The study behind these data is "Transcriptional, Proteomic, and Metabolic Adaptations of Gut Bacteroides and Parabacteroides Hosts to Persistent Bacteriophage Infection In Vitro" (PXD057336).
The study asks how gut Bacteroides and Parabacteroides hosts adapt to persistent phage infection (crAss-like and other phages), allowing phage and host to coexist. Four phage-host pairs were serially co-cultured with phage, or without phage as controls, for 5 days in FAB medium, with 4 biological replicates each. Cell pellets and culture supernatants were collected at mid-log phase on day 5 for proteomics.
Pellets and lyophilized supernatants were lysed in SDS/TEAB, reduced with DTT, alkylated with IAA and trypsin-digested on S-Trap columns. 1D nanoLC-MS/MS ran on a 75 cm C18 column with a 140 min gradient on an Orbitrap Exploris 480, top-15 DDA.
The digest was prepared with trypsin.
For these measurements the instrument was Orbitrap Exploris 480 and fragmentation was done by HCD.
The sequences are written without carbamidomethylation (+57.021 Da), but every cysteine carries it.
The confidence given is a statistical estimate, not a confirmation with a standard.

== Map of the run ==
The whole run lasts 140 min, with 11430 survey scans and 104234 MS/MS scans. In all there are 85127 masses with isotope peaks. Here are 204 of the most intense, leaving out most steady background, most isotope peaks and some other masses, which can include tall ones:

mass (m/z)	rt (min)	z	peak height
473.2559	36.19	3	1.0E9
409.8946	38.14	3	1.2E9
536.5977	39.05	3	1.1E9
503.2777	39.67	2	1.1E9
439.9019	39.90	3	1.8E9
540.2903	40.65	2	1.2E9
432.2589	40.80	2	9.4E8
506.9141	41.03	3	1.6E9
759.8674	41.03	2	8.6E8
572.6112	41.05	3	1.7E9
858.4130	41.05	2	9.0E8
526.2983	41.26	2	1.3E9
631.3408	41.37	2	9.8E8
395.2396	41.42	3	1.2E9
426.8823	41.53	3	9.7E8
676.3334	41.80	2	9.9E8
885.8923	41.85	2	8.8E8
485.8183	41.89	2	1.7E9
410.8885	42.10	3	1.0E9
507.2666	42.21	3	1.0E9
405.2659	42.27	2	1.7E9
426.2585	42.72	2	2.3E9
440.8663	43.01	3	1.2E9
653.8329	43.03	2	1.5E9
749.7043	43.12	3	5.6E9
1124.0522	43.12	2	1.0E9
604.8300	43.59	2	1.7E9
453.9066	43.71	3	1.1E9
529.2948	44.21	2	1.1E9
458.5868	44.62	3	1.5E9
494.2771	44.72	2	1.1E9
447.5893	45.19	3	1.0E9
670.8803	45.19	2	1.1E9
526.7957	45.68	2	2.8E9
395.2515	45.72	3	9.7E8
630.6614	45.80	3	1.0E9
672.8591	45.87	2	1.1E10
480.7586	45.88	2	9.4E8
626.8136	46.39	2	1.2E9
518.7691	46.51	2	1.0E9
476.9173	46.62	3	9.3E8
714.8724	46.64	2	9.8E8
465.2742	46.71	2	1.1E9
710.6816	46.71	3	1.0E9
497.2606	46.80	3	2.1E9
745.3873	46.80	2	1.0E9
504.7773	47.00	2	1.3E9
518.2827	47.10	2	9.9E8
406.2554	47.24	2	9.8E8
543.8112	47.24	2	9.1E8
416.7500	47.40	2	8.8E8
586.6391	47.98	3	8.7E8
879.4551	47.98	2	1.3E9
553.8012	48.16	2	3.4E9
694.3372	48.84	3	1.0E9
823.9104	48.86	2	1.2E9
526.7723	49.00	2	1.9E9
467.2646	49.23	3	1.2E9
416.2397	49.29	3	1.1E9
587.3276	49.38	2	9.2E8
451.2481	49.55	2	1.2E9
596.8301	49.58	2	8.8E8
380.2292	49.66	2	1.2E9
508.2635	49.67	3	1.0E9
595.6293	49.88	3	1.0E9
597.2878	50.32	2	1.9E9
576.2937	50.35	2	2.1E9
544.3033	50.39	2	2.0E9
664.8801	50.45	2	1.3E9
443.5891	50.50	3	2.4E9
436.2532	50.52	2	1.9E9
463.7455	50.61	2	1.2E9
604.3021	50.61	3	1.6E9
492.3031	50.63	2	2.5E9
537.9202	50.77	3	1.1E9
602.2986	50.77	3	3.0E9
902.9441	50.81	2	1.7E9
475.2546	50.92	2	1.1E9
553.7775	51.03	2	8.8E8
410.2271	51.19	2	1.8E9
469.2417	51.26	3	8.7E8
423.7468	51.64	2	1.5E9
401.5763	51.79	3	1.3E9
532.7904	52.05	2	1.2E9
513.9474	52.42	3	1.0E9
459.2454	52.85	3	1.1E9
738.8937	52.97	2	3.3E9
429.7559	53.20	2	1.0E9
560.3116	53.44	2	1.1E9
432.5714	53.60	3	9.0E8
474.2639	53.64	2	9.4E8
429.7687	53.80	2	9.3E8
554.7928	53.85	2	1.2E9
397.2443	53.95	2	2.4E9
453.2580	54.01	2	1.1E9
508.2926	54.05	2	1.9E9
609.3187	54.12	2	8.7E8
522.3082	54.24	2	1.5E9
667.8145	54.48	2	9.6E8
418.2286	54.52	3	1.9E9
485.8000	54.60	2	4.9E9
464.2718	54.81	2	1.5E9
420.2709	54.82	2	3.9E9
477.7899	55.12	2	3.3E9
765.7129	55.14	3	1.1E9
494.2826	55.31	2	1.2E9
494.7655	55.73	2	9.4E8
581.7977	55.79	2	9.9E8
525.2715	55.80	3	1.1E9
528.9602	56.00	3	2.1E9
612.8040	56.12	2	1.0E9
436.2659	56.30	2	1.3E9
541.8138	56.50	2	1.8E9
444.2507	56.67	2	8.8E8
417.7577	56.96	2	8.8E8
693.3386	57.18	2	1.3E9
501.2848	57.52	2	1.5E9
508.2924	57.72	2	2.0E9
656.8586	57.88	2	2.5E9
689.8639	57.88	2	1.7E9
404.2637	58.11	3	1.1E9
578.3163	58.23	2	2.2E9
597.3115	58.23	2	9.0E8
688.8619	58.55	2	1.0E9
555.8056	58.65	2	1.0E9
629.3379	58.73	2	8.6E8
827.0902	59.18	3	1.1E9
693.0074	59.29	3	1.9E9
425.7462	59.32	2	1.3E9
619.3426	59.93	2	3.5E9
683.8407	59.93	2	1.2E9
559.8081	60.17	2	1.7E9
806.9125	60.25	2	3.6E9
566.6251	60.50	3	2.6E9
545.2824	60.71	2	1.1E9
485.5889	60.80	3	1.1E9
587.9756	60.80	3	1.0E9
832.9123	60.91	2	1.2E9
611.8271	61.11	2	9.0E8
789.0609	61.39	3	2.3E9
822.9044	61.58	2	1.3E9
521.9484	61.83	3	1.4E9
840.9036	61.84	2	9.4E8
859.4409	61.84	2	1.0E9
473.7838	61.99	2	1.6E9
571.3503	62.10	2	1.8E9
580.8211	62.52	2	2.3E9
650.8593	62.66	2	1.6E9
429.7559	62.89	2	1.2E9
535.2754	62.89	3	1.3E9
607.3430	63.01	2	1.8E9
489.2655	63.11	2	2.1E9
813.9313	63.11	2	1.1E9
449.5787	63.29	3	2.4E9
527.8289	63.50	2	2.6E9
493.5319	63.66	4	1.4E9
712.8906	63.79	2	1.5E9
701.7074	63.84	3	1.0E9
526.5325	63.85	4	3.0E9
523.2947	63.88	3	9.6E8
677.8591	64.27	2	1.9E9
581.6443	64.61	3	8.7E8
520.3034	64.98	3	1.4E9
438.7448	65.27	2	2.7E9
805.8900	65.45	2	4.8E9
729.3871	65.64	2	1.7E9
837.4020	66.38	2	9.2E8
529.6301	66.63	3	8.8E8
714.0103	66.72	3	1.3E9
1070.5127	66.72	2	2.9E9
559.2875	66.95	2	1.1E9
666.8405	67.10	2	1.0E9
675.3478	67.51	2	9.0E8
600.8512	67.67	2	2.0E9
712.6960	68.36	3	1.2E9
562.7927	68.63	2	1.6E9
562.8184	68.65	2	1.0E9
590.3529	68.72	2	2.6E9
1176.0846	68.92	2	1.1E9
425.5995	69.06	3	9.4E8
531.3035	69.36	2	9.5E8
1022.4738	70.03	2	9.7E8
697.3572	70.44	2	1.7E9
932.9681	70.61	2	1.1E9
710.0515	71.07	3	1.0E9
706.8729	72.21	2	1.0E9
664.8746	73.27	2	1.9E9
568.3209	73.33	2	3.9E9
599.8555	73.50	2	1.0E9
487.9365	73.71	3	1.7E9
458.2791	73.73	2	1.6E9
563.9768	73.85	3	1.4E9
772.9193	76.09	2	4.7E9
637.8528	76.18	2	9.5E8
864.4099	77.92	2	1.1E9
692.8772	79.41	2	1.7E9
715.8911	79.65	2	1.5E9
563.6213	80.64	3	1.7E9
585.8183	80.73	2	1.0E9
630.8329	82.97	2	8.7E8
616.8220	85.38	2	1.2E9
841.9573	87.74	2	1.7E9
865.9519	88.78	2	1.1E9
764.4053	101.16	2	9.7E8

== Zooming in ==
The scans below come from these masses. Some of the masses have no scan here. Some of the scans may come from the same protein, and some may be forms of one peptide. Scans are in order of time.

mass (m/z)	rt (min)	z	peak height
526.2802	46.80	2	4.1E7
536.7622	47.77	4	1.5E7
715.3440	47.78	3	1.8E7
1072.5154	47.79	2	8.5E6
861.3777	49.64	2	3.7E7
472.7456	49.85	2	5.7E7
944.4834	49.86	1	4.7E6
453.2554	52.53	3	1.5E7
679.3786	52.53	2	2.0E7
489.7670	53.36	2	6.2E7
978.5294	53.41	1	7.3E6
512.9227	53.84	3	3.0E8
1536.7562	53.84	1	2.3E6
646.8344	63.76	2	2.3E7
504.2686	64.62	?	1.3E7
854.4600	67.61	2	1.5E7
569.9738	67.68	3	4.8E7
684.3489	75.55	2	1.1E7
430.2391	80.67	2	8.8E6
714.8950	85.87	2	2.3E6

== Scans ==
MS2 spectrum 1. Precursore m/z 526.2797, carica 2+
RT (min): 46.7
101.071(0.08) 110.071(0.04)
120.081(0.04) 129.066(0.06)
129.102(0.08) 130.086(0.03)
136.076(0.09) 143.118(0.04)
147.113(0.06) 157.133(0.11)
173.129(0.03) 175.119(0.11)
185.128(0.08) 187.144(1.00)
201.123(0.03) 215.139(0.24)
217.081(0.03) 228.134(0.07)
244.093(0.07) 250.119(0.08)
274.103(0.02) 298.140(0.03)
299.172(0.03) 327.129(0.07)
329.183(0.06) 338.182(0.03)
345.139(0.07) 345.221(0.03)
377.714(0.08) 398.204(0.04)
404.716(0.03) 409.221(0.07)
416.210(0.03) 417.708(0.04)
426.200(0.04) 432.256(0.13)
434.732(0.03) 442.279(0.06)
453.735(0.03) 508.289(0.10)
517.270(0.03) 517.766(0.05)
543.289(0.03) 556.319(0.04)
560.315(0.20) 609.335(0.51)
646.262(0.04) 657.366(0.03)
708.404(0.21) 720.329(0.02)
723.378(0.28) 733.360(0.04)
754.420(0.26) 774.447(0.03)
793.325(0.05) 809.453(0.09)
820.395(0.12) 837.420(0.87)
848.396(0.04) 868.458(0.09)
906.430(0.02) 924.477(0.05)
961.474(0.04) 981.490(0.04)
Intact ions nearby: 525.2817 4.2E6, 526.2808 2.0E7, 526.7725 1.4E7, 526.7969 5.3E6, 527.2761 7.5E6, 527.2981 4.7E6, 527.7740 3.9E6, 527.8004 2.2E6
Explained peaks:
| m/z | ion |
|---|---|
| 101.071 | imm. Q |
| 136.076 | imm. Y |
| 175.119 | y1 |
| 187.144 | a2 |
| 215.139 | b2 |
| 228.134 | int LN |
| 329.183 | b3 |
| 345.221 | y3 |
| 432.256 | y4 |
| 517.270 | precursor-H2O(2+) |
| 517.766 | precursor-NH3(2+) |
| 543.289 | y5-NH3 |
| 560.315 | y5 |
| 723.378 | y6 |
| 820.395 | y7-NH3 |
| 837.420 | y7 |
Suggested sequence: TLNYQSGLR
Conf.: confident
Probable second peptide in the scan: AGDTVTVAYR [z=2] - b2 129.066, b3 244.093, y2 338.182, b4 345.139, y3 409.221, y4 508.289, y5 609.335, y6 708.404, y7 809.453, y8 924.477

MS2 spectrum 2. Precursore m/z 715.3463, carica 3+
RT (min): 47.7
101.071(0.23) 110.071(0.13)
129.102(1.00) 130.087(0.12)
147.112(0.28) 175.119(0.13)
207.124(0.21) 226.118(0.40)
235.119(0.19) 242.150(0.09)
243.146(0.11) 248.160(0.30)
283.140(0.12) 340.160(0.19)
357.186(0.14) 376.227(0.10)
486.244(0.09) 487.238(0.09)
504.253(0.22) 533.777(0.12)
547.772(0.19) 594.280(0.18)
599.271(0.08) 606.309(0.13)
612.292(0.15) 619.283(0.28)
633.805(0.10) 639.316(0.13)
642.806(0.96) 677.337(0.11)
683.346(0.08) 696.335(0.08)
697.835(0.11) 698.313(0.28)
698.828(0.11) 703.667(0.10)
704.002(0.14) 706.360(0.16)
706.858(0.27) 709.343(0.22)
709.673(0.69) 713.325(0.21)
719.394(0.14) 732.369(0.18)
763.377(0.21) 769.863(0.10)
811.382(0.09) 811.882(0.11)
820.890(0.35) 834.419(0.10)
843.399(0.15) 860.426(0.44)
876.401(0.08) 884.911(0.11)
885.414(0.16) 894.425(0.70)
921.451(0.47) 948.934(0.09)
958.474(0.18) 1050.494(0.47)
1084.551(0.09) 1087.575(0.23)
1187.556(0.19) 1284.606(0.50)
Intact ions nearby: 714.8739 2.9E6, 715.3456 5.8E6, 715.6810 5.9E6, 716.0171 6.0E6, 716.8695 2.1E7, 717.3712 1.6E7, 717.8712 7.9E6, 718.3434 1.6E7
Explained peaks:
| m/z | ion |
|---|---|
| 101.071 | imm. Q |
| 110.071 | imm. H |
| 129.102 | y1-H2O |
| 130.087 | y1-NH3 |
| 147.112 | y1 |
| 207.124 | int PH-CO |
| 226.118 | int QP |
| 235.119 | int PH |
| 242.150 | int LQ |
| 243.146 | int NK |
| 248.160 | y2 |
| 340.160 | b4-NH3 |
| 357.186 | b4 |
| 486.244 | b5-H2O |
| 504.253 | b5 |
| 547.772 | b10(2+) |
| 594.280 | y10(2+) |
| 606.309 | y5 |
| 612.292 | b11(2+) |
| 619.283 | b6 |
| 633.805 | y11-H2O(2+) |
| 639.316 | y16(3+) |
| 642.806 | y11(2+) |
| 696.335 | y18(3+) |
| 697.835 | y12-H2O(2+) |
| 709.343 | precursor-H2O(3+) |
| 709.673 | precursor-NH3(3+) |
| 713.325 | b13(2+) |
| 719.394 | y6 |
| 732.369 | b7 |
| 763.377 | y13(2+) |
| 769.863 | b14(2+) |
| 811.382 | b15-H2O(2+) |
| 811.882 | b15-NH3(2+) |
| 820.890 | y14(2+) |
| 834.419 | y7 |
| 843.399 | b8-NH3 |
| 860.426 | b8 |
| 876.401 | b16-NH3(2+) |
| 884.911 | b16(2+) |
| 885.414 | y15-H2O(2+) |
| 894.425 | y15(2+) |
| 921.451 | y8 |
| 948.934 | b17(2+) |
| 958.474 | y16(2+) |
| 1050.494 | y9 |
| 1187.556 | y10 |
| 1284.606 | y11 |
Suggested sequence: GGNKFDLQPHESDITEQTK
Conf.: confident

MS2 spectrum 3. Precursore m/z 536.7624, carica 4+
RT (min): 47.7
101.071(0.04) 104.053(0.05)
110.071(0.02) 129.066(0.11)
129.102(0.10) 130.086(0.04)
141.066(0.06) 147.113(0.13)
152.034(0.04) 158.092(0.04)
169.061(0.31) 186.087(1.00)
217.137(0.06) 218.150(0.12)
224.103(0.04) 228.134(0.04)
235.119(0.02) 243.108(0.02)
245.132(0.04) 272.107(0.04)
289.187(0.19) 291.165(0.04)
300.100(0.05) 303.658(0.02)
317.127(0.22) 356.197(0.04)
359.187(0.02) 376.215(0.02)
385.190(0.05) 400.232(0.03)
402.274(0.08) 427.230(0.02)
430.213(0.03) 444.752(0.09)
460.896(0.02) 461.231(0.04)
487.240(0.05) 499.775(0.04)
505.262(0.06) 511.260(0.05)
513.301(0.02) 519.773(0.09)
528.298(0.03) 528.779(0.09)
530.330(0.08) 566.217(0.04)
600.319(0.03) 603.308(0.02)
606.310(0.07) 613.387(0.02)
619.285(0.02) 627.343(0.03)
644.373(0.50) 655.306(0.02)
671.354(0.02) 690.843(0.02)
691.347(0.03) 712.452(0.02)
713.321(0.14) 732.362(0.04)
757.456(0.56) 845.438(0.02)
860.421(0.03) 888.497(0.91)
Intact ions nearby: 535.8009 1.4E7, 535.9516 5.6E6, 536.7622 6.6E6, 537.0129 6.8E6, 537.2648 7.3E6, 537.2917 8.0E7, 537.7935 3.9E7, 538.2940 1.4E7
Same neutral mass as scan 2, in a different charge state and at about the same time. The peaks in common include that scan's b6, b7, b8, b13(2+), y1 and y5.
Explained peaks:
| m/z | ion |
|---|---|
| 101.071 | imm. Q |
| 110.071 | imm. H |
| 129.102 | y1-H2O |
| 130.086 | y1-NH3 |
| 147.113 | y1 |
| 303.658 | y5(2+) |
| 359.187 | y3-NH3 |
| 376.215 | y3 |
| 461.231 | y8(2+) |
| 505.262 | y4 |
| 606.310 | y5 |
| 619.285 | b6 |
| 713.321 | b13(2+) |
| 732.362 | b7 |
| 860.421 | b8 |
Suggested sequence: GGNKFDLQPHESDITEQTK
Conf.: probable
Probable second peptide in the scan: GQMLNQIAAK [z=2] - b2 186.087, y2 218.150, y3 289.187, b3 317.127, b4 430.213, y5 530.330, y6 644.373, y7 757.456, y8 888.497

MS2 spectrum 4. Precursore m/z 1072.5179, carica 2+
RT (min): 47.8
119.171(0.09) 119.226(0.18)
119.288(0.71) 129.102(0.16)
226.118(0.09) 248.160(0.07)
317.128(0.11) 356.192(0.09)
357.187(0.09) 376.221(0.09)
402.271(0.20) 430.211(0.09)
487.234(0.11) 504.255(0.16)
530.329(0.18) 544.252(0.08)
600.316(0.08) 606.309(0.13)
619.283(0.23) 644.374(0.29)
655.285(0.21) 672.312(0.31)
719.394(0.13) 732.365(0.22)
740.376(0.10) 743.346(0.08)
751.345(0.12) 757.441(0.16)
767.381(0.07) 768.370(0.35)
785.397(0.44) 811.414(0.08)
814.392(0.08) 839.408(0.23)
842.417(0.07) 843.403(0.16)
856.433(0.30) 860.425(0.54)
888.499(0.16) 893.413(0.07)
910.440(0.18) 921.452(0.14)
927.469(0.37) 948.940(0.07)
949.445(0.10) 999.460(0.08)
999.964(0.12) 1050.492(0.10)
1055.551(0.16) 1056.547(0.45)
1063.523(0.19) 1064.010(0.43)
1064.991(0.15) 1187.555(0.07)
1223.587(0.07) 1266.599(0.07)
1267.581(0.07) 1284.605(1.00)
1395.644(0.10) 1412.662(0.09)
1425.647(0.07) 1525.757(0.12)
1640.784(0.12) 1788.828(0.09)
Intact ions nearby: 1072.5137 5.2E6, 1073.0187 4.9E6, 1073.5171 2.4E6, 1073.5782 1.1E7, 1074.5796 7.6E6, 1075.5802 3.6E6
The same neutral mass as scan 3, at another charge and at about the same time. Shared peaks include scan 3's b6, b7, b8, y3 and y5.
Explained peaks:
| m/z | ion |
|---|---|
| 129.102 | y1-H2O |
| 226.118 | int QP |
| 248.160 | y2 |
| 357.187 | b4 |
| 376.221 | y3 |
| 487.234 | b5-NH3 |
| 504.255 | b5 |
| 606.309 | y5 |
| 619.283 | b6 |
| 719.394 | y6 |
| 732.365 | b7 |
| 842.417 | b8-H2O |
| 843.403 | b8-NH3 |
| 860.425 | b8 |
| 921.452 | y8 |
| 948.940 | b17(2+) |
| 949.445 | b17(2+) M+1 |
| 999.460 | b18(2+) |
| 999.964 | b18(2+) M+1 |
| 1050.492 | y9 |
| 1063.523 | precursor-H2O(2+) |
| 1064.010 | precursor-NH3(2+) |
| 1187.555 | y10 |
| 1223.587 | b11 |
| 1266.599 | y11-H2O |
| 1267.581 | y11-NH3 |
| 1284.605 | y11 |
| 1395.644 | y12-NH3 |
| 1412.662 | y12 |
| 1425.647 | b13 |
| 1525.757 | y13 |
| 1640.784 | y14 |
Suggested sequence: GGNKFDLQPHESDITEQTK
Conf.: confident

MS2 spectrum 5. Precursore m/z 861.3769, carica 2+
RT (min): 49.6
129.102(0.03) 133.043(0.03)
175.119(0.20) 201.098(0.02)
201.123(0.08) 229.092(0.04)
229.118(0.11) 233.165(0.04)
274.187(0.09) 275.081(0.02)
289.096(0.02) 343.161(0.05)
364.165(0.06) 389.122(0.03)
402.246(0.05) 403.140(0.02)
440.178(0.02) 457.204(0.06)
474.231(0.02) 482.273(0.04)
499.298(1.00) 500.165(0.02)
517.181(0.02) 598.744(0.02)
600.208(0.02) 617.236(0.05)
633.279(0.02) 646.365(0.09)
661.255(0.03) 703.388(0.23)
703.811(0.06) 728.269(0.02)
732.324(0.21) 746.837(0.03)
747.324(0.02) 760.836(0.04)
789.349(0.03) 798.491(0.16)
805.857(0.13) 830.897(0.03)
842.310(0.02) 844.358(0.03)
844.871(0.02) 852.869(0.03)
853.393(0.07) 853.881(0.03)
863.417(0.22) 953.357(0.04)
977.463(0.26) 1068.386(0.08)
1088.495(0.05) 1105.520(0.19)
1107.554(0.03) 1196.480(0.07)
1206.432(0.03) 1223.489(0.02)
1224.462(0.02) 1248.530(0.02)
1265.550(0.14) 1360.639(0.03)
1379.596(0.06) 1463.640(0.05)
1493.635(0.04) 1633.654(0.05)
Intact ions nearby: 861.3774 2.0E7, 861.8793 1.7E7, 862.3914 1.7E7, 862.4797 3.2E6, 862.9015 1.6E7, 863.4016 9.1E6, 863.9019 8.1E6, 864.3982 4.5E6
Explained peaks:
| m/z | ion |
|---|---|
| 133.043 | imm. C(cam) |
| 175.119 | y1 |
| 201.098 | int NN-CO |
| 201.123 | a2 |
| 229.092 | int NN |
| 229.118 | b2 |
| 274.187 | y2 |
| 275.081 | int NC |
| 289.096 | int CQ |
| 343.161 | b3 |
| 389.122 | int NNC |
| 402.246 | y3 |
| 403.140 | int NCQ |
| 440.178 | b4-NH3 |
| 457.204 | b4 |
| 482.273 | y4-NH3 |
| 499.298 | y4 |
| 517.181 | int NNCQ |
| 600.208 | b5-NH3 |
| 617.236 | b5 |
| 633.279 | y10(2+) |
| 646.365 | y5 |
| 703.388 | y6 |
| 728.269 | b6-NH3 |
| 747.324 | y12(2+) |
| 842.310 | b7-NH3 |
| 852.869 | precursor-NH3(2+) |
| 863.417 | y7 |
| 977.463 | y8 |
| 1088.495 | y9-NH3 |
| 1105.520 | y9 |
| 1206.432 | b10-NH3 |
| 1248.530 | y10-NH3 |
| 1265.550 | y10 |
| 1379.596 | y11 |
| 1493.635 | y12 |
Suggested sequence: VENNCQNCGFPQVR
Conf.: confident

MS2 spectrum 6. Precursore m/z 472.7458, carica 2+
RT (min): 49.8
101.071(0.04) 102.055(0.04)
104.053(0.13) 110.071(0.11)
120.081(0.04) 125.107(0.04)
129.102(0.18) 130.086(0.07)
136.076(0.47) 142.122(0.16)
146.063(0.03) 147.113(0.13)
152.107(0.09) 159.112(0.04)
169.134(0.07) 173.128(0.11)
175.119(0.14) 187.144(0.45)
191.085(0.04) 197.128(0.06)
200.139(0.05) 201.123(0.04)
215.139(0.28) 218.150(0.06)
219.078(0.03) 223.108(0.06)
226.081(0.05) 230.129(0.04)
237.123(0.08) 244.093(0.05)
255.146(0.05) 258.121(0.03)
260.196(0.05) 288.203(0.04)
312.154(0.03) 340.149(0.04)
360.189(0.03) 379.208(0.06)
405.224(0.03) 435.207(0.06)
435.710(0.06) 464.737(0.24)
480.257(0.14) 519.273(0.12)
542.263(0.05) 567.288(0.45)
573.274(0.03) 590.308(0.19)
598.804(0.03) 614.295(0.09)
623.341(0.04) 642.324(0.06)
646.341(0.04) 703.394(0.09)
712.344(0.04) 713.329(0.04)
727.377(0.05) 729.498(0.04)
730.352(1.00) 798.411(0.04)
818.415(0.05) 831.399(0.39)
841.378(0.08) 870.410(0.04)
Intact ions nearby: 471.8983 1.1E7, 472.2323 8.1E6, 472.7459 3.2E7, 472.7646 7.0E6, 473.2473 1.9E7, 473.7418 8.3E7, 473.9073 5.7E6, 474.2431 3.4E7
Explained peaks:
| m/z | ion |
|---|---|
| 120.081 | imm. F |
| 136.076 | imm. Y |
| 175.119 | y1 |
| 187.144 | a2 |
| 197.128 | b2-H2O |
| 215.139 | b2 |
| 360.189 | b3-H2O |
| 379.208 | y3 |
| 480.257 | y4 |
| 567.288 | y5 |
| 712.344 | y6-H2O |
| 713.329 | y6-NH3 |
| 730.352 | y6 |
| 831.399 | y7 |
Suggested sequence: LTYSTGFR
Conf.: confident
Probable second peptide in the scan: QDIANMVR [z=2] - b2 244.093, y3 405.224, y4 519.273, y5 590.308, y6 703.394, y7 818.415

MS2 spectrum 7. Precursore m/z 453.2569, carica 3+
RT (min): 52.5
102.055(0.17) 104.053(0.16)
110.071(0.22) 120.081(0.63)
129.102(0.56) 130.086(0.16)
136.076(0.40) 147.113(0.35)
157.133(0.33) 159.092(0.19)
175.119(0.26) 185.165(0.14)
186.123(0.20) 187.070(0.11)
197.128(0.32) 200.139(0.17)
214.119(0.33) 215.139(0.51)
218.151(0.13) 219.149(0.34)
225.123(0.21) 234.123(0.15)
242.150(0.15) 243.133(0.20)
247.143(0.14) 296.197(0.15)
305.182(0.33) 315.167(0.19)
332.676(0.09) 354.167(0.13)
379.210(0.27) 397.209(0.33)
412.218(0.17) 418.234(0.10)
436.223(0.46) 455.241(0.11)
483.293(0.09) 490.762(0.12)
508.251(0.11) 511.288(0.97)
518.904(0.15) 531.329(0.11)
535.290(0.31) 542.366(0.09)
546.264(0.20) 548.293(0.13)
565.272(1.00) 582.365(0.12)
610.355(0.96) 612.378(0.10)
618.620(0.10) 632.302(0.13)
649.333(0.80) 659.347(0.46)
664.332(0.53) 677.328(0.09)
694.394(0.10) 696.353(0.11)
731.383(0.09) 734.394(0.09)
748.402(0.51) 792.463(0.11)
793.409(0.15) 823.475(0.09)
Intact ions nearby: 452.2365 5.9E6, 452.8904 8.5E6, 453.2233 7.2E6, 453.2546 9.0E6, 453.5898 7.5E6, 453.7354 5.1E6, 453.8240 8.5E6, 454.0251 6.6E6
Explained peaks:
| m/z | ion |
|---|---|
| 104.053 | imm. M |
| 129.102 | y1-H2O |
| 130.086 | y1-NH3 |
| 147.113 | y1 |
| 200.139 | y2-H2O |
| 218.151 | y2 |
| 247.143 | b5-H2O(2+) |
| 296.197 | int PVV |
| 305.182 | y3 |
| 315.167 | b3 |
| 412.218 | b4 |
| 436.223 | y4 |
| 483.293 | a5 |
| 511.288 | b5 |
| 535.290 | y5 |
| 582.365 | a6 |
| 610.355 | b6 |
| 632.302 | y6-NH3 |
| 649.333 | y6 |
| 748.402 | y7 |
| 823.475 | b8 |
Suggested sequence: KDAPVVVNVMSAK
Conf.: confident

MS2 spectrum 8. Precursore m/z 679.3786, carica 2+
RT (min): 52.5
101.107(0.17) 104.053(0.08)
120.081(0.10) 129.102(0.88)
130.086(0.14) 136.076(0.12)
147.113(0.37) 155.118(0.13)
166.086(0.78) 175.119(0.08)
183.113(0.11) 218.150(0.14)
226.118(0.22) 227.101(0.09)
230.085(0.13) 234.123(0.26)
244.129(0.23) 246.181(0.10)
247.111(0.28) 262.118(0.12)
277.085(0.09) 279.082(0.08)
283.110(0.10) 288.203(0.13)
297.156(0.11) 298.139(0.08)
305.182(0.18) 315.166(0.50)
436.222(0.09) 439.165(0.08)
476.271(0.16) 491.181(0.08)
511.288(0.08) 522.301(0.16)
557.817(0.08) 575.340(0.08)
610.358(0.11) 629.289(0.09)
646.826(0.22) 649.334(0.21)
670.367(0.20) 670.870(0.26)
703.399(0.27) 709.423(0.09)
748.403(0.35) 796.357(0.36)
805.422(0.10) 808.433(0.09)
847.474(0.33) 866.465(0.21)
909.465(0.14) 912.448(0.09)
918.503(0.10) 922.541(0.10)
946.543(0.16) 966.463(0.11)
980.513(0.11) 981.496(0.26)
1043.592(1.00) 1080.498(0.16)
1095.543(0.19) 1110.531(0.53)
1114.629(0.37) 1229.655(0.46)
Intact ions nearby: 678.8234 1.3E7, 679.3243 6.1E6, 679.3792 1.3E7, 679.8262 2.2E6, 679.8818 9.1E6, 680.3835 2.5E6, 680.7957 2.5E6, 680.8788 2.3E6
The same neutral mass as scan 7, in a different charge state and at about the same time. Shared peaks include scan 7's b5, b6, y1, y2, y3, y4, y6 and y7.
Explained peaks:
| m/z | ion |
|---|---|
| 101.107 | a1 |
| 104.053 | imm. M |
| 129.102 | y1-H2O |
| 130.086 | y1-NH3 |
| 147.113 | y1 |
| 218.150 | y2 |
| 226.118 | b2-H2O |
| 227.101 | b2-NH3 |
| 244.129 | b2 |
| 297.156 | b3-H2O |
| 298.139 | b3-NH3 |
| 305.182 | y3 |
| 315.166 | b3 |
| 436.222 | y4 |
| 511.288 | b5 |
| 522.301 | y10(2+) |
| 557.817 | y11(2+) |
| 610.358 | b6 |
| 649.334 | y6 |
| 670.870 | precursor-NH3(2+) |
| 709.423 | b7 |
| 748.403 | y7 |
| 847.474 | y8 |
| 922.541 | b9 |
| 946.543 | y9 |
| 1043.592 | y10 |
| 1114.629 | y11 |
| 1229.655 | y12 |
Suggested sequence: KDAPVVVNVMSAK
Conf.: confident
Probable second peptide in the scan: VM(+15.99)EDYGAVTEVK [z=2] - y2 246.181, b2 247.111, y4 476.271, b4 491.181, y5 575.340, y7 703.399, y8 866.465, y10 1110.531

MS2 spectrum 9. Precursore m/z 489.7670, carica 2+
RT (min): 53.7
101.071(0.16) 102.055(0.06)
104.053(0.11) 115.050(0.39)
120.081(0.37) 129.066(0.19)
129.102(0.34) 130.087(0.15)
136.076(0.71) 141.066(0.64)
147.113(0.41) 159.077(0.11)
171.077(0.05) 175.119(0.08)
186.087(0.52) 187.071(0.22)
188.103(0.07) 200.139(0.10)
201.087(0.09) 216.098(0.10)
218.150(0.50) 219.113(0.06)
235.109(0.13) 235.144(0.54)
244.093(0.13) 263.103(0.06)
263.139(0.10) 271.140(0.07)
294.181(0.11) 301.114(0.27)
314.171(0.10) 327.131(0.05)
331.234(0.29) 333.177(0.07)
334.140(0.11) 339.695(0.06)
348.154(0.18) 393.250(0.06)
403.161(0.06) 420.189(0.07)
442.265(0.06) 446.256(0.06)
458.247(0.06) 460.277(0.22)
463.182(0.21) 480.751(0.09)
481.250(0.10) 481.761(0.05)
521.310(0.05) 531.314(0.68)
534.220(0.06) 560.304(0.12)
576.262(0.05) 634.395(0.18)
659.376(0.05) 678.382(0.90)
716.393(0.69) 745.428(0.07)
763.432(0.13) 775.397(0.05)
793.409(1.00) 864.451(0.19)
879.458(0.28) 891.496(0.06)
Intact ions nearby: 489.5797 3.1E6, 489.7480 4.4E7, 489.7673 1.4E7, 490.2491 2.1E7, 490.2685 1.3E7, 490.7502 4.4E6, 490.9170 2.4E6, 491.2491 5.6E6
Explained peaks:
| m/z | ion |
|---|---|
| 129.102 | y1-H2O |
| 130.087 | y1-NH3 |
| 136.076 | imm. Y |
| 147.113 | y1 |
| 200.139 | y2-H2O |
| 218.150 | y2 |
| 235.144 | a2 |
| 263.139 | b2 |
| 271.140 | int GVN |
| 333.177 | y3 |
| 481.250 | precursor-NH3(2+) |
| 560.304 | y5 |
| 659.376 | y6 |
| 716.393 | y7 |
| 879.458 | y8 |
Suggested sequence: VYGVNLDAK
Conf.: confident
Probable second peptide in the scan: GGADFAEIAK [z=2] - b2 115.050, b3 186.087, b4 301.114, y3 331.234, y4 460.277, y5 531.314, y6 678.382, y7 793.409, y8 864.451

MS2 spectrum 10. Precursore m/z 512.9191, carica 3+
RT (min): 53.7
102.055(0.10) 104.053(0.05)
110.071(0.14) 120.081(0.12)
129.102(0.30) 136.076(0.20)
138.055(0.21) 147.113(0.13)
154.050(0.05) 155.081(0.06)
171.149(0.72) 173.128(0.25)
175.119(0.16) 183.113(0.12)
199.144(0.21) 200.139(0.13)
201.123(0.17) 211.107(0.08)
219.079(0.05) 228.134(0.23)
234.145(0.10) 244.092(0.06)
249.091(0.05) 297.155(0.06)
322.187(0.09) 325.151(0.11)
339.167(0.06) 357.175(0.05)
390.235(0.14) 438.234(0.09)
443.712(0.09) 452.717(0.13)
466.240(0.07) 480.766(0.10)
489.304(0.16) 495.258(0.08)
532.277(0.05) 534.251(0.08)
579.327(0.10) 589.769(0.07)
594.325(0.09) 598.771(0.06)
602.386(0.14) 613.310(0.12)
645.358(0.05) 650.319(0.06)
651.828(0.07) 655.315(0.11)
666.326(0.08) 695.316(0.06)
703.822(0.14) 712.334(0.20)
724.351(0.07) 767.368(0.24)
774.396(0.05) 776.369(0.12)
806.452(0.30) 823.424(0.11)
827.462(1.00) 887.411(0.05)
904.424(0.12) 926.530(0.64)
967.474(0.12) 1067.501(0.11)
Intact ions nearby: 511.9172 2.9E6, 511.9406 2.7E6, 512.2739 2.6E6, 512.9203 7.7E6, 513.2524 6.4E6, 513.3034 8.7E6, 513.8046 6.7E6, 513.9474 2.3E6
Explained peaks:
| m/z | ion |
|---|---|
| 102.055 | imm. E |
| 110.071 | imm. H |
| 120.081 | imm. F |
| 136.076 | imm. Y |
| 175.119 | y1 |
| 200.139 | a2 |
| 211.107 | b2-NH3 |
| 228.134 | b2 |
| 322.187 | y2 |
| 325.151 | y5-NH3(2+) |
| 339.167 | int NLE-H2O |
| 357.175 | int NLE |
| 443.712 | y7-H2O(2+) |
| 452.717 | y7(2+) |
| 534.251 | y8(2+) |
| 589.769 | y9-H2O(2+) |
| 598.771 | y9(2+) |
| 655.315 | y10(2+) |
| 666.326 | y5 |
| 703.822 | y11-NH3(2+) |
| 712.334 | y11(2+) |
| 767.368 | y6 |
| 904.424 | y7 |
| 1067.501 | y8 |
Suggested sequence: INLEYHTTNEFR
Conf.: confident

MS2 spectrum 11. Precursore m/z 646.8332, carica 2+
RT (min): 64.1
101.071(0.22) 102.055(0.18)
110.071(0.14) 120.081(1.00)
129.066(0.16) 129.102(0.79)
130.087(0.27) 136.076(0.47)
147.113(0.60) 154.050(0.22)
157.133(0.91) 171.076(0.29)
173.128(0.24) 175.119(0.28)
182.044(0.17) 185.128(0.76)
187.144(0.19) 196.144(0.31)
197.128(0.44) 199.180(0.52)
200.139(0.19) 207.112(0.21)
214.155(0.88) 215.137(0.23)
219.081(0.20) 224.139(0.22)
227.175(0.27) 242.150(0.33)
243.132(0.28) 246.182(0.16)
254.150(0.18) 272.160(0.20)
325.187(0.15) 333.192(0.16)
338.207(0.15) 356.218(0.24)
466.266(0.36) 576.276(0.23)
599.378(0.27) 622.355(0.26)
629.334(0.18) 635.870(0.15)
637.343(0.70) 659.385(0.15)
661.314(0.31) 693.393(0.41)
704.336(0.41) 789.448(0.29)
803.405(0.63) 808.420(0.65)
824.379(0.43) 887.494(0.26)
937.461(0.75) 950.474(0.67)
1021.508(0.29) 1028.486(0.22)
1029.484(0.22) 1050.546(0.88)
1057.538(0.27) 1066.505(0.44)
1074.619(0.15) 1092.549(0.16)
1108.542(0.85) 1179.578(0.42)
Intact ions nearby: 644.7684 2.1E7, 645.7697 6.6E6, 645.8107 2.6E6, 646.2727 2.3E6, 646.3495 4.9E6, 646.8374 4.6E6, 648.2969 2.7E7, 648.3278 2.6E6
Explained peaks:
| m/z | ion |
|---|---|
| 101.071 | imm. Q |
| 102.055 | imm. E |
| 120.081 | imm. F |
| 129.102 | y1-H2O |
| 130.087 | y1-NH3 |
| 147.113 | y1 |
| 157.133 | a2 |
| 185.128 | b2 |
| 254.150 | b3-H2O |
| 272.160 | b3 |
| 325.187 | b4-H2O |
| 333.192 | y2 |
| 576.276 | y4 |
| 704.336 | y5 |
| 803.405 | y6 |
| 950.474 | y7 |
| 1021.508 | y8 |
| 1108.542 | y9 |
| 1179.578 | y10 |
Suggested sequence: IASAFVQNEWK
Conf.: confident
Probable second peptide in the scan: QILEDAGVGYVK [z=2] - b2 242.150, y2 246.182, y4 466.266, y6 622.355, y7 693.393, y8 808.420, y9 937.461, y10 1050.546

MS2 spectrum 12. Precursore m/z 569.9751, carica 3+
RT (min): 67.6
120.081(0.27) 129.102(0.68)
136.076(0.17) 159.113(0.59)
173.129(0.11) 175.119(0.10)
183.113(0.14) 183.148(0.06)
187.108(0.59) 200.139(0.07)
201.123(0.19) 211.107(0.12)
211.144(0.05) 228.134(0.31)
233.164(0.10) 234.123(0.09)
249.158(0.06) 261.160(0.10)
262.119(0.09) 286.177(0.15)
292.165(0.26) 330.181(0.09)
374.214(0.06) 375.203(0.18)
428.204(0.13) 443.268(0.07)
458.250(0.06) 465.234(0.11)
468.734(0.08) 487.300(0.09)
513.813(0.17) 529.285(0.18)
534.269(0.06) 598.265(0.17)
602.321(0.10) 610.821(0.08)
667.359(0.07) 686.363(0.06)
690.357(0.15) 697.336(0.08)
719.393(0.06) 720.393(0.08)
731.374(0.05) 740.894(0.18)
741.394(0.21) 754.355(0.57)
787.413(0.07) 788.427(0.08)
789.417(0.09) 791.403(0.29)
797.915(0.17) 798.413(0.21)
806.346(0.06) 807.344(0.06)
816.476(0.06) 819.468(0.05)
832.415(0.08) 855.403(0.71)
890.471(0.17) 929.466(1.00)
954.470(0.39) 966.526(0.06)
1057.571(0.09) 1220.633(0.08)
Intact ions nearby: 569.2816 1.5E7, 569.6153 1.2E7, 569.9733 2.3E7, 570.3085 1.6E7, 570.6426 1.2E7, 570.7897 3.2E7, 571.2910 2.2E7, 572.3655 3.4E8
Explained peaks:
| m/z | ion |
|---|---|
| 120.081 | imm. F |
| 136.076 | imm. Y |
| 175.119 | y1 |
| 200.139 | a2 |
| 211.107 | b2-NH3 |
| 228.134 | b2 |
| 374.214 | y3 |
| 375.203 | b3 |
| 465.234 | y8(2+) |
| 487.300 | y4 |
| 529.285 | y9(2+) |
| 602.321 | y5 |
| 610.821 | y10(2+) |
| 667.359 | y11(2+) |
| 731.374 | y6 |
| 740.894 | y12(2+) |
| 741.394 | y12(2+) M+1 |
| 797.915 | y13(2+) |
| 798.413 | y13(2+) M+1 |
| 832.415 | y7 |
| 929.466 | y8 |
| 1057.571 | y9 |
| 1220.633 | y10 |
Suggested sequence: INFLYKPTEDLQAR
Conf.: confident
Probable second peptide in the scan: SVVTGVEM(+15.99)FR [z=2] - b2 187.108, b3 286.177, y4 598.265, y5 697.336, y6 754.355, y7 855.403, y8 954.470

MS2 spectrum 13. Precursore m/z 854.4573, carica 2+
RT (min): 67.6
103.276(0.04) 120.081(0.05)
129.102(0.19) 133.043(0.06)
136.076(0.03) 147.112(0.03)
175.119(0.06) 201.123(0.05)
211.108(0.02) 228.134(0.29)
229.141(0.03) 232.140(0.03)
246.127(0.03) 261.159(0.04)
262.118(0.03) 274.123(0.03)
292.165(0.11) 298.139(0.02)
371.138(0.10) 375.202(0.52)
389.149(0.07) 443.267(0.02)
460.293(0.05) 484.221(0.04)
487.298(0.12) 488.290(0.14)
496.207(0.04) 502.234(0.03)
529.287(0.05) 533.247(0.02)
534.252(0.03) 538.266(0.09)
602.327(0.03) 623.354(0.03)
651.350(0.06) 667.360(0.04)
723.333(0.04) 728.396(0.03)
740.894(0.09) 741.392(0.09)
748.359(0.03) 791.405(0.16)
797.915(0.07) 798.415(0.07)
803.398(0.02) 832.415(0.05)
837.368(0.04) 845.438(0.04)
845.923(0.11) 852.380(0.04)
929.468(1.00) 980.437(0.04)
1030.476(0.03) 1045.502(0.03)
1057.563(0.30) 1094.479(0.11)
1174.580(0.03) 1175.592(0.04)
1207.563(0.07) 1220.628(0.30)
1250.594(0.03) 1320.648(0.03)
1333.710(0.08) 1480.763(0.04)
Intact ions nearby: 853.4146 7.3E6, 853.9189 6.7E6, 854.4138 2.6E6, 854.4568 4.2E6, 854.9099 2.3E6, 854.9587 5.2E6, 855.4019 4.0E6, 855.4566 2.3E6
The same neutral mass as scan 12, in a different charge state and at about the same time. Shared peaks include that scan's y7, y8, y9, y9(2+), y10, y11(2+), y12(2+) and y13(2+).
Explained peaks:
| m/z | ion |
|---|---|
| 120.081 | imm. F |
| 136.076 | imm. Y |
| 175.119 | y1 |
| 211.108 | b2-NH3 |
| 228.134 | b2 |
| 261.159 | int FL |
| 262.118 | int NF |
| 292.165 | int YK |
| 375.202 | b3 |
| 460.293 | a4 |
| 487.298 | y4 |
| 488.290 | b4 |
| 529.287 | y9(2+) |
| 538.266 | int NFLY |
| 602.327 | y5 |
| 623.354 | a5 |
| 651.350 | b5 |
| 667.360 | y11(2+) |
| 740.894 | y12(2+) |
| 741.392 | y12(2+) M+1 |
| 797.915 | y13(2+) |
| 798.415 | y13(2+) M+1 |
| 832.415 | y7 |
| 929.468 | y8 |
| 1057.563 | y9 |
| 1220.628 | y10 |
| 1333.710 | y11 |
Suggested sequence: INFLYKPTEDLQAR
Conf.: confident
Probable second peptide in the scan: EVCLLNQENIM(+15.99)DSK [z=2] - y1 147.112, b3 389.149, y4 496.207, b4 502.234, y6 723.333, y7 852.380, y8 980.437, y9 1094.479, y10 1207.563, y11 1320.648

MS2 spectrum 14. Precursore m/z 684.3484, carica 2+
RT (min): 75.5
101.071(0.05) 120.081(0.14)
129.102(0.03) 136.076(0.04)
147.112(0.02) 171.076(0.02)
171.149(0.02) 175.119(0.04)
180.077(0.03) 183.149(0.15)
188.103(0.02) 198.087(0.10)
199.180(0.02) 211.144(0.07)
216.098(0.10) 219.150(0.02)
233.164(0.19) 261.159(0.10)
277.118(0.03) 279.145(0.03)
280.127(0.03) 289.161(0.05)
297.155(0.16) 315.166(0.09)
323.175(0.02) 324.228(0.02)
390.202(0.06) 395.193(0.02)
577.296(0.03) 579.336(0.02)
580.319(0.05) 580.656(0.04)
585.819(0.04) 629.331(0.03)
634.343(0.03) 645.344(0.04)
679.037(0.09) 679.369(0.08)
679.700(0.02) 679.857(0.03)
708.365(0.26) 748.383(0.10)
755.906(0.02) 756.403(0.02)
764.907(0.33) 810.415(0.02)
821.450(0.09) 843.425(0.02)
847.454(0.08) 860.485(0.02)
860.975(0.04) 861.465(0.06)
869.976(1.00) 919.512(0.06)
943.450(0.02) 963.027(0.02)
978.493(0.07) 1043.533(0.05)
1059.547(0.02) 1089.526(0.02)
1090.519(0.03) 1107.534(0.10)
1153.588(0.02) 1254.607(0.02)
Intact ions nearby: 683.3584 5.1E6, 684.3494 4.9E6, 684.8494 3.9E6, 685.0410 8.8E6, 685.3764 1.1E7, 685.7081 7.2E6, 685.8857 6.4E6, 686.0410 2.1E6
Explained peaks:
| m/z | ion |
|---|---|
| 120.081 | imm. F |
| 129.102 | y1-H2O |
| 147.112 | y1 |
| 233.164 | a2 |
| 261.159 | b2 |
| 390.202 | b3 |
| 634.343 | y6 |
| 748.383 | y7 |
| 847.454 | y8 |
| 978.493 | y9 |
| 1089.526 | y10-H2O |
| 1090.519 | y10-NH3 |
| 1107.534 | y10 |
| 1254.607 | y11 |
Suggested sequence: LFEMVNSTDLAK
Conf.: confident

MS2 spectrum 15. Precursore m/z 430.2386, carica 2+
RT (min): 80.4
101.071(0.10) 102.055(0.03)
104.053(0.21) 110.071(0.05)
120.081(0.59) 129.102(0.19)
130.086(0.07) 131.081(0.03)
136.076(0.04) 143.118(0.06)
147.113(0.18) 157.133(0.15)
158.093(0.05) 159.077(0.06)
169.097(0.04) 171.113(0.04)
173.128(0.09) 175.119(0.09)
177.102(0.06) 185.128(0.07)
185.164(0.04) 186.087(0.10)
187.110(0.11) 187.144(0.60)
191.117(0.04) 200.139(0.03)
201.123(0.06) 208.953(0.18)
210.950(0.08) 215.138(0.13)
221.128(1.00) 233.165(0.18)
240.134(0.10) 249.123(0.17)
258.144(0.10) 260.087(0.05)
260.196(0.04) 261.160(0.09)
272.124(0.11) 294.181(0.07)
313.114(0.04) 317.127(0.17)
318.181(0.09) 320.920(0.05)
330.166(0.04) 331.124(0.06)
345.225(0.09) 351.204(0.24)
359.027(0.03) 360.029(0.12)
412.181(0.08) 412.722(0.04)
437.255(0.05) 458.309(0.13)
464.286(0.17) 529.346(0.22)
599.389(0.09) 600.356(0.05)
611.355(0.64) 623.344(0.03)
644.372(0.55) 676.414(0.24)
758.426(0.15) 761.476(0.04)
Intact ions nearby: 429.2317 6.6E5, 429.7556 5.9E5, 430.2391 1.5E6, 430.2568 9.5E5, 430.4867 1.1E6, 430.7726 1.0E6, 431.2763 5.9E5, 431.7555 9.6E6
Explained peaks:
| m/z | ion |
|---|---|
| 120.081 | imm. F |
| 129.102 | y1-H2O |
| 130.086 | y1-NH3 |
| 147.113 | y1 |
| 221.128 | a2 |
| 249.123 | b2 |
| 294.181 | y2 |
| 318.181 | int FIG |
| 351.204 | y3 |
| 464.286 | y4 |
| 611.355 | y5 |
| 758.426 | y6 |
Suggested sequence: TFFIGFK
Conf.: confident
Probable second peptide in the scan: TLDALGLR [z=2] - y1 175.119, b2 215.138, b3 330.166, y3 345.225, y4 458.309, y5 529.346, y6 644.372

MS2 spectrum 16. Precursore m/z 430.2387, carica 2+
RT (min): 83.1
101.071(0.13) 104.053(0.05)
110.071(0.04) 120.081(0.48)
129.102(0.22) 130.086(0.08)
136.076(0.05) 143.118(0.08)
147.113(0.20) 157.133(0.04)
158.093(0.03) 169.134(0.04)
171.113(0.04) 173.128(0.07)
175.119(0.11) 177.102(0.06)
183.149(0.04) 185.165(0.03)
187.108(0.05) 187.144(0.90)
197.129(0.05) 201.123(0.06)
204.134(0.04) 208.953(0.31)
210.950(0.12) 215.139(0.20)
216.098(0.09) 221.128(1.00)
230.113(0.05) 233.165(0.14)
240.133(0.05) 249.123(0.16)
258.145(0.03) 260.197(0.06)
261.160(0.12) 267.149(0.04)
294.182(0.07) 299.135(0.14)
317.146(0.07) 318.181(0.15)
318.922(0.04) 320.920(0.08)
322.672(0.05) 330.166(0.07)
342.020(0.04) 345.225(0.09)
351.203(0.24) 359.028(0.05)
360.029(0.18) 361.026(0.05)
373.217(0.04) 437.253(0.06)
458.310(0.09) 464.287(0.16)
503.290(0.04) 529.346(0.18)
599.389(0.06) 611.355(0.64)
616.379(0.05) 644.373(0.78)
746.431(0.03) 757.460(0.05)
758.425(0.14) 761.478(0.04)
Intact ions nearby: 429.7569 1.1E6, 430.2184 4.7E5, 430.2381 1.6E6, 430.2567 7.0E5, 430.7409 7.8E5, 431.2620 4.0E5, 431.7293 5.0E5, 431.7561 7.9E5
The same precursor as scan 15, but 3 min later. Recurring here: scan 15's b2, y1, y2, y3, y4, y5 and y6.
Explained peaks:
| m/z | ion |
|---|---|
| 120.081 | imm. F |
| 129.102 | y1-H2O |
| 130.086 | y1-NH3 |
| 147.113 | y1 |
| 221.128 | a2 |
| 249.123 | b2 |
| 294.182 | y2 |
| 318.181 | int FIG |
| 351.203 | y3 |
| 464.287 | y4 |
| 611.355 | y5 |
| 758.425 | y6 |
Suggested sequence: TFFIGFK
Conf.: confident
Probable second peptide in the scan: TLDALGLR [z=2] - y1 175.119, b2 215.139, b3 330.166, y3 345.225, y4 458.310, y5 529.346, y6 644.373, y7 757.460

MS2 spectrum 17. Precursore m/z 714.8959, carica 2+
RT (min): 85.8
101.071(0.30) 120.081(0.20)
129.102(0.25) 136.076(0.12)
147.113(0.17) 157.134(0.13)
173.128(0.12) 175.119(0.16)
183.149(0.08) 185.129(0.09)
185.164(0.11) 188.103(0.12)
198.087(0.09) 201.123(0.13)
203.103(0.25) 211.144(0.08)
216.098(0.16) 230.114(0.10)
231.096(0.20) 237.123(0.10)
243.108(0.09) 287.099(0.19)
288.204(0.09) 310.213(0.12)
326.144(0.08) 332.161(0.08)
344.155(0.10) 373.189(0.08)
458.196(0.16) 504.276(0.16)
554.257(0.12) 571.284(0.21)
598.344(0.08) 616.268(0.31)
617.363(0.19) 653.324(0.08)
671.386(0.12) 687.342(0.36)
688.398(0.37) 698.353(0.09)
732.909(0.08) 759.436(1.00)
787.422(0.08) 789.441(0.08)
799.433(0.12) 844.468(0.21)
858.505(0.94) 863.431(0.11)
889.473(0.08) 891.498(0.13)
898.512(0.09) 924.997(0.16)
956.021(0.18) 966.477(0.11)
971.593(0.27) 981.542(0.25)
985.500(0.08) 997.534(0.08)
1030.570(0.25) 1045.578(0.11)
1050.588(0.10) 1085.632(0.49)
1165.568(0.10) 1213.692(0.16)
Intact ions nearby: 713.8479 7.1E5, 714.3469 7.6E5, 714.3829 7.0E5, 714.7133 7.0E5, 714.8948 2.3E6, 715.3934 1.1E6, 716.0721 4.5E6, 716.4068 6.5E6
Explained peaks:
| m/z | ion |
|---|---|
| 101.071 | imm. Q |
| 157.134 | int AL-CO |
| 173.128 | int LS-CO |
| 175.119 | y1 |
| 185.129 | int AL |
| 188.103 | a2 |
| 198.087 | b2-H2O |
| 201.123 | int LS |
| 216.098 | b2 |
| 230.114 | int TQ |
| 243.108 | int QN |
| 288.204 | y2 |
| 326.144 | b3-H2O |
| 344.155 | b3 |
| 458.196 | b4 |
| 504.276 | y4 |
| 554.257 | b5-NH3 |
| 571.284 | b5 |
| 598.344 | y11-H2O(2+) |
| 617.363 | y5 |
| 653.324 | b6-NH3 |
| 688.398 | y6 |
| 759.436 | y7 |
| 858.505 | y8 |
| 971.593 | y9 |
| 1085.632 | y10 |
| 1213.692 | y11 |
Suggested sequence: NTQNLVAALSEIR
Conf.: confident

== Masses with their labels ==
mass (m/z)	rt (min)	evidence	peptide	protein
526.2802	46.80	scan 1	TLNYQSGLR	TonB-dependent receptor (A0AAQ0RTQ3)
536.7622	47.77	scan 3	GGNKFDLQPHESDITEQTK	TonB-dependent receptor (A0AAQ0RTQ3)
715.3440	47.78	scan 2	GGNKFDLQPHESDITEQTK	TonB-dependent receptor (A0AAQ0RTQ3)
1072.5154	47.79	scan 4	GGNKFDLQPHESDITEQTK	TonB-dependent receptor (A0AAQ0RTQ3)
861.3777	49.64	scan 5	VENNCQNCGFPQVR	TonB-dependent receptor (A0AAQ0RTQ3)
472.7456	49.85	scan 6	LTYSTGFR	TonB-dependent receptor (A0AAQ0RTQ3)
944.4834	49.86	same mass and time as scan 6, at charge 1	LTYSTGFR	TonB-dependent receptor (A0AAQ0RTQ3)
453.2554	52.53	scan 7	KDAPVVVNVMSAK	TonB-dependent receptor (A0AAQ0RTQ3)
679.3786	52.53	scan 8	KDAPVVVNVMSAK	TonB-dependent receptor (A0AAQ0RTQ3)
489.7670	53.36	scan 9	VYGVNLDAK	TonB-dependent receptor (A0AAQ0RTQ3)
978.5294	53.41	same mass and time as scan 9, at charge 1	VYGVNLDAK	TonB-dependent receptor (A0AAQ0RTQ3)
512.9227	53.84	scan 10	INLEYHTTNEFR	TonB-dependent receptor (A0AAQ0RTQ3)
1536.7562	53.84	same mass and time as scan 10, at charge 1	INLEYHTTNEFR	TonB-dependent receptor (A0AAQ0RTQ3)
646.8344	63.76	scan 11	IASAFVQNEWK	TonB-dependent receptor (A0AAQ0RTQ3)
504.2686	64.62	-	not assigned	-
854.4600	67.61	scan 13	INFLYKPTEDLQAR	TonB-dependent receptor (A0AAQ0RTQ3)
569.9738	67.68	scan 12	INFLYKPTEDLQAR	TonB-dependent receptor (A0AAQ0RTQ3)
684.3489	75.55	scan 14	LFEMVNSTDLAK	TonB-dependent receptor (A0AAQ0RTQ3)
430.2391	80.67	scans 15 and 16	TFFIGFK	TonB-dependent receptor (A0AAQ0RTQ3)
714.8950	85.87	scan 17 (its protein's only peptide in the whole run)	NTQNLVAALSEIR	MarR family transcriptional regulator (A0A3E4KR65) (rests on one peptide)

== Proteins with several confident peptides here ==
- Scans 1, 2, 3, 4, 5, 6, 7, 8, 9, 10, 11, 12, 13, 14, 15 and 16: 11 peptides of TonB-dependent receptor (DWX27_06960, A0AAQ0RTQ3, Bacteroides intestinalis). These scans cover residues 126-173, 321-332, 334-352, 453-463, 490-511, 601-609 and 764-770 of its 773 residues.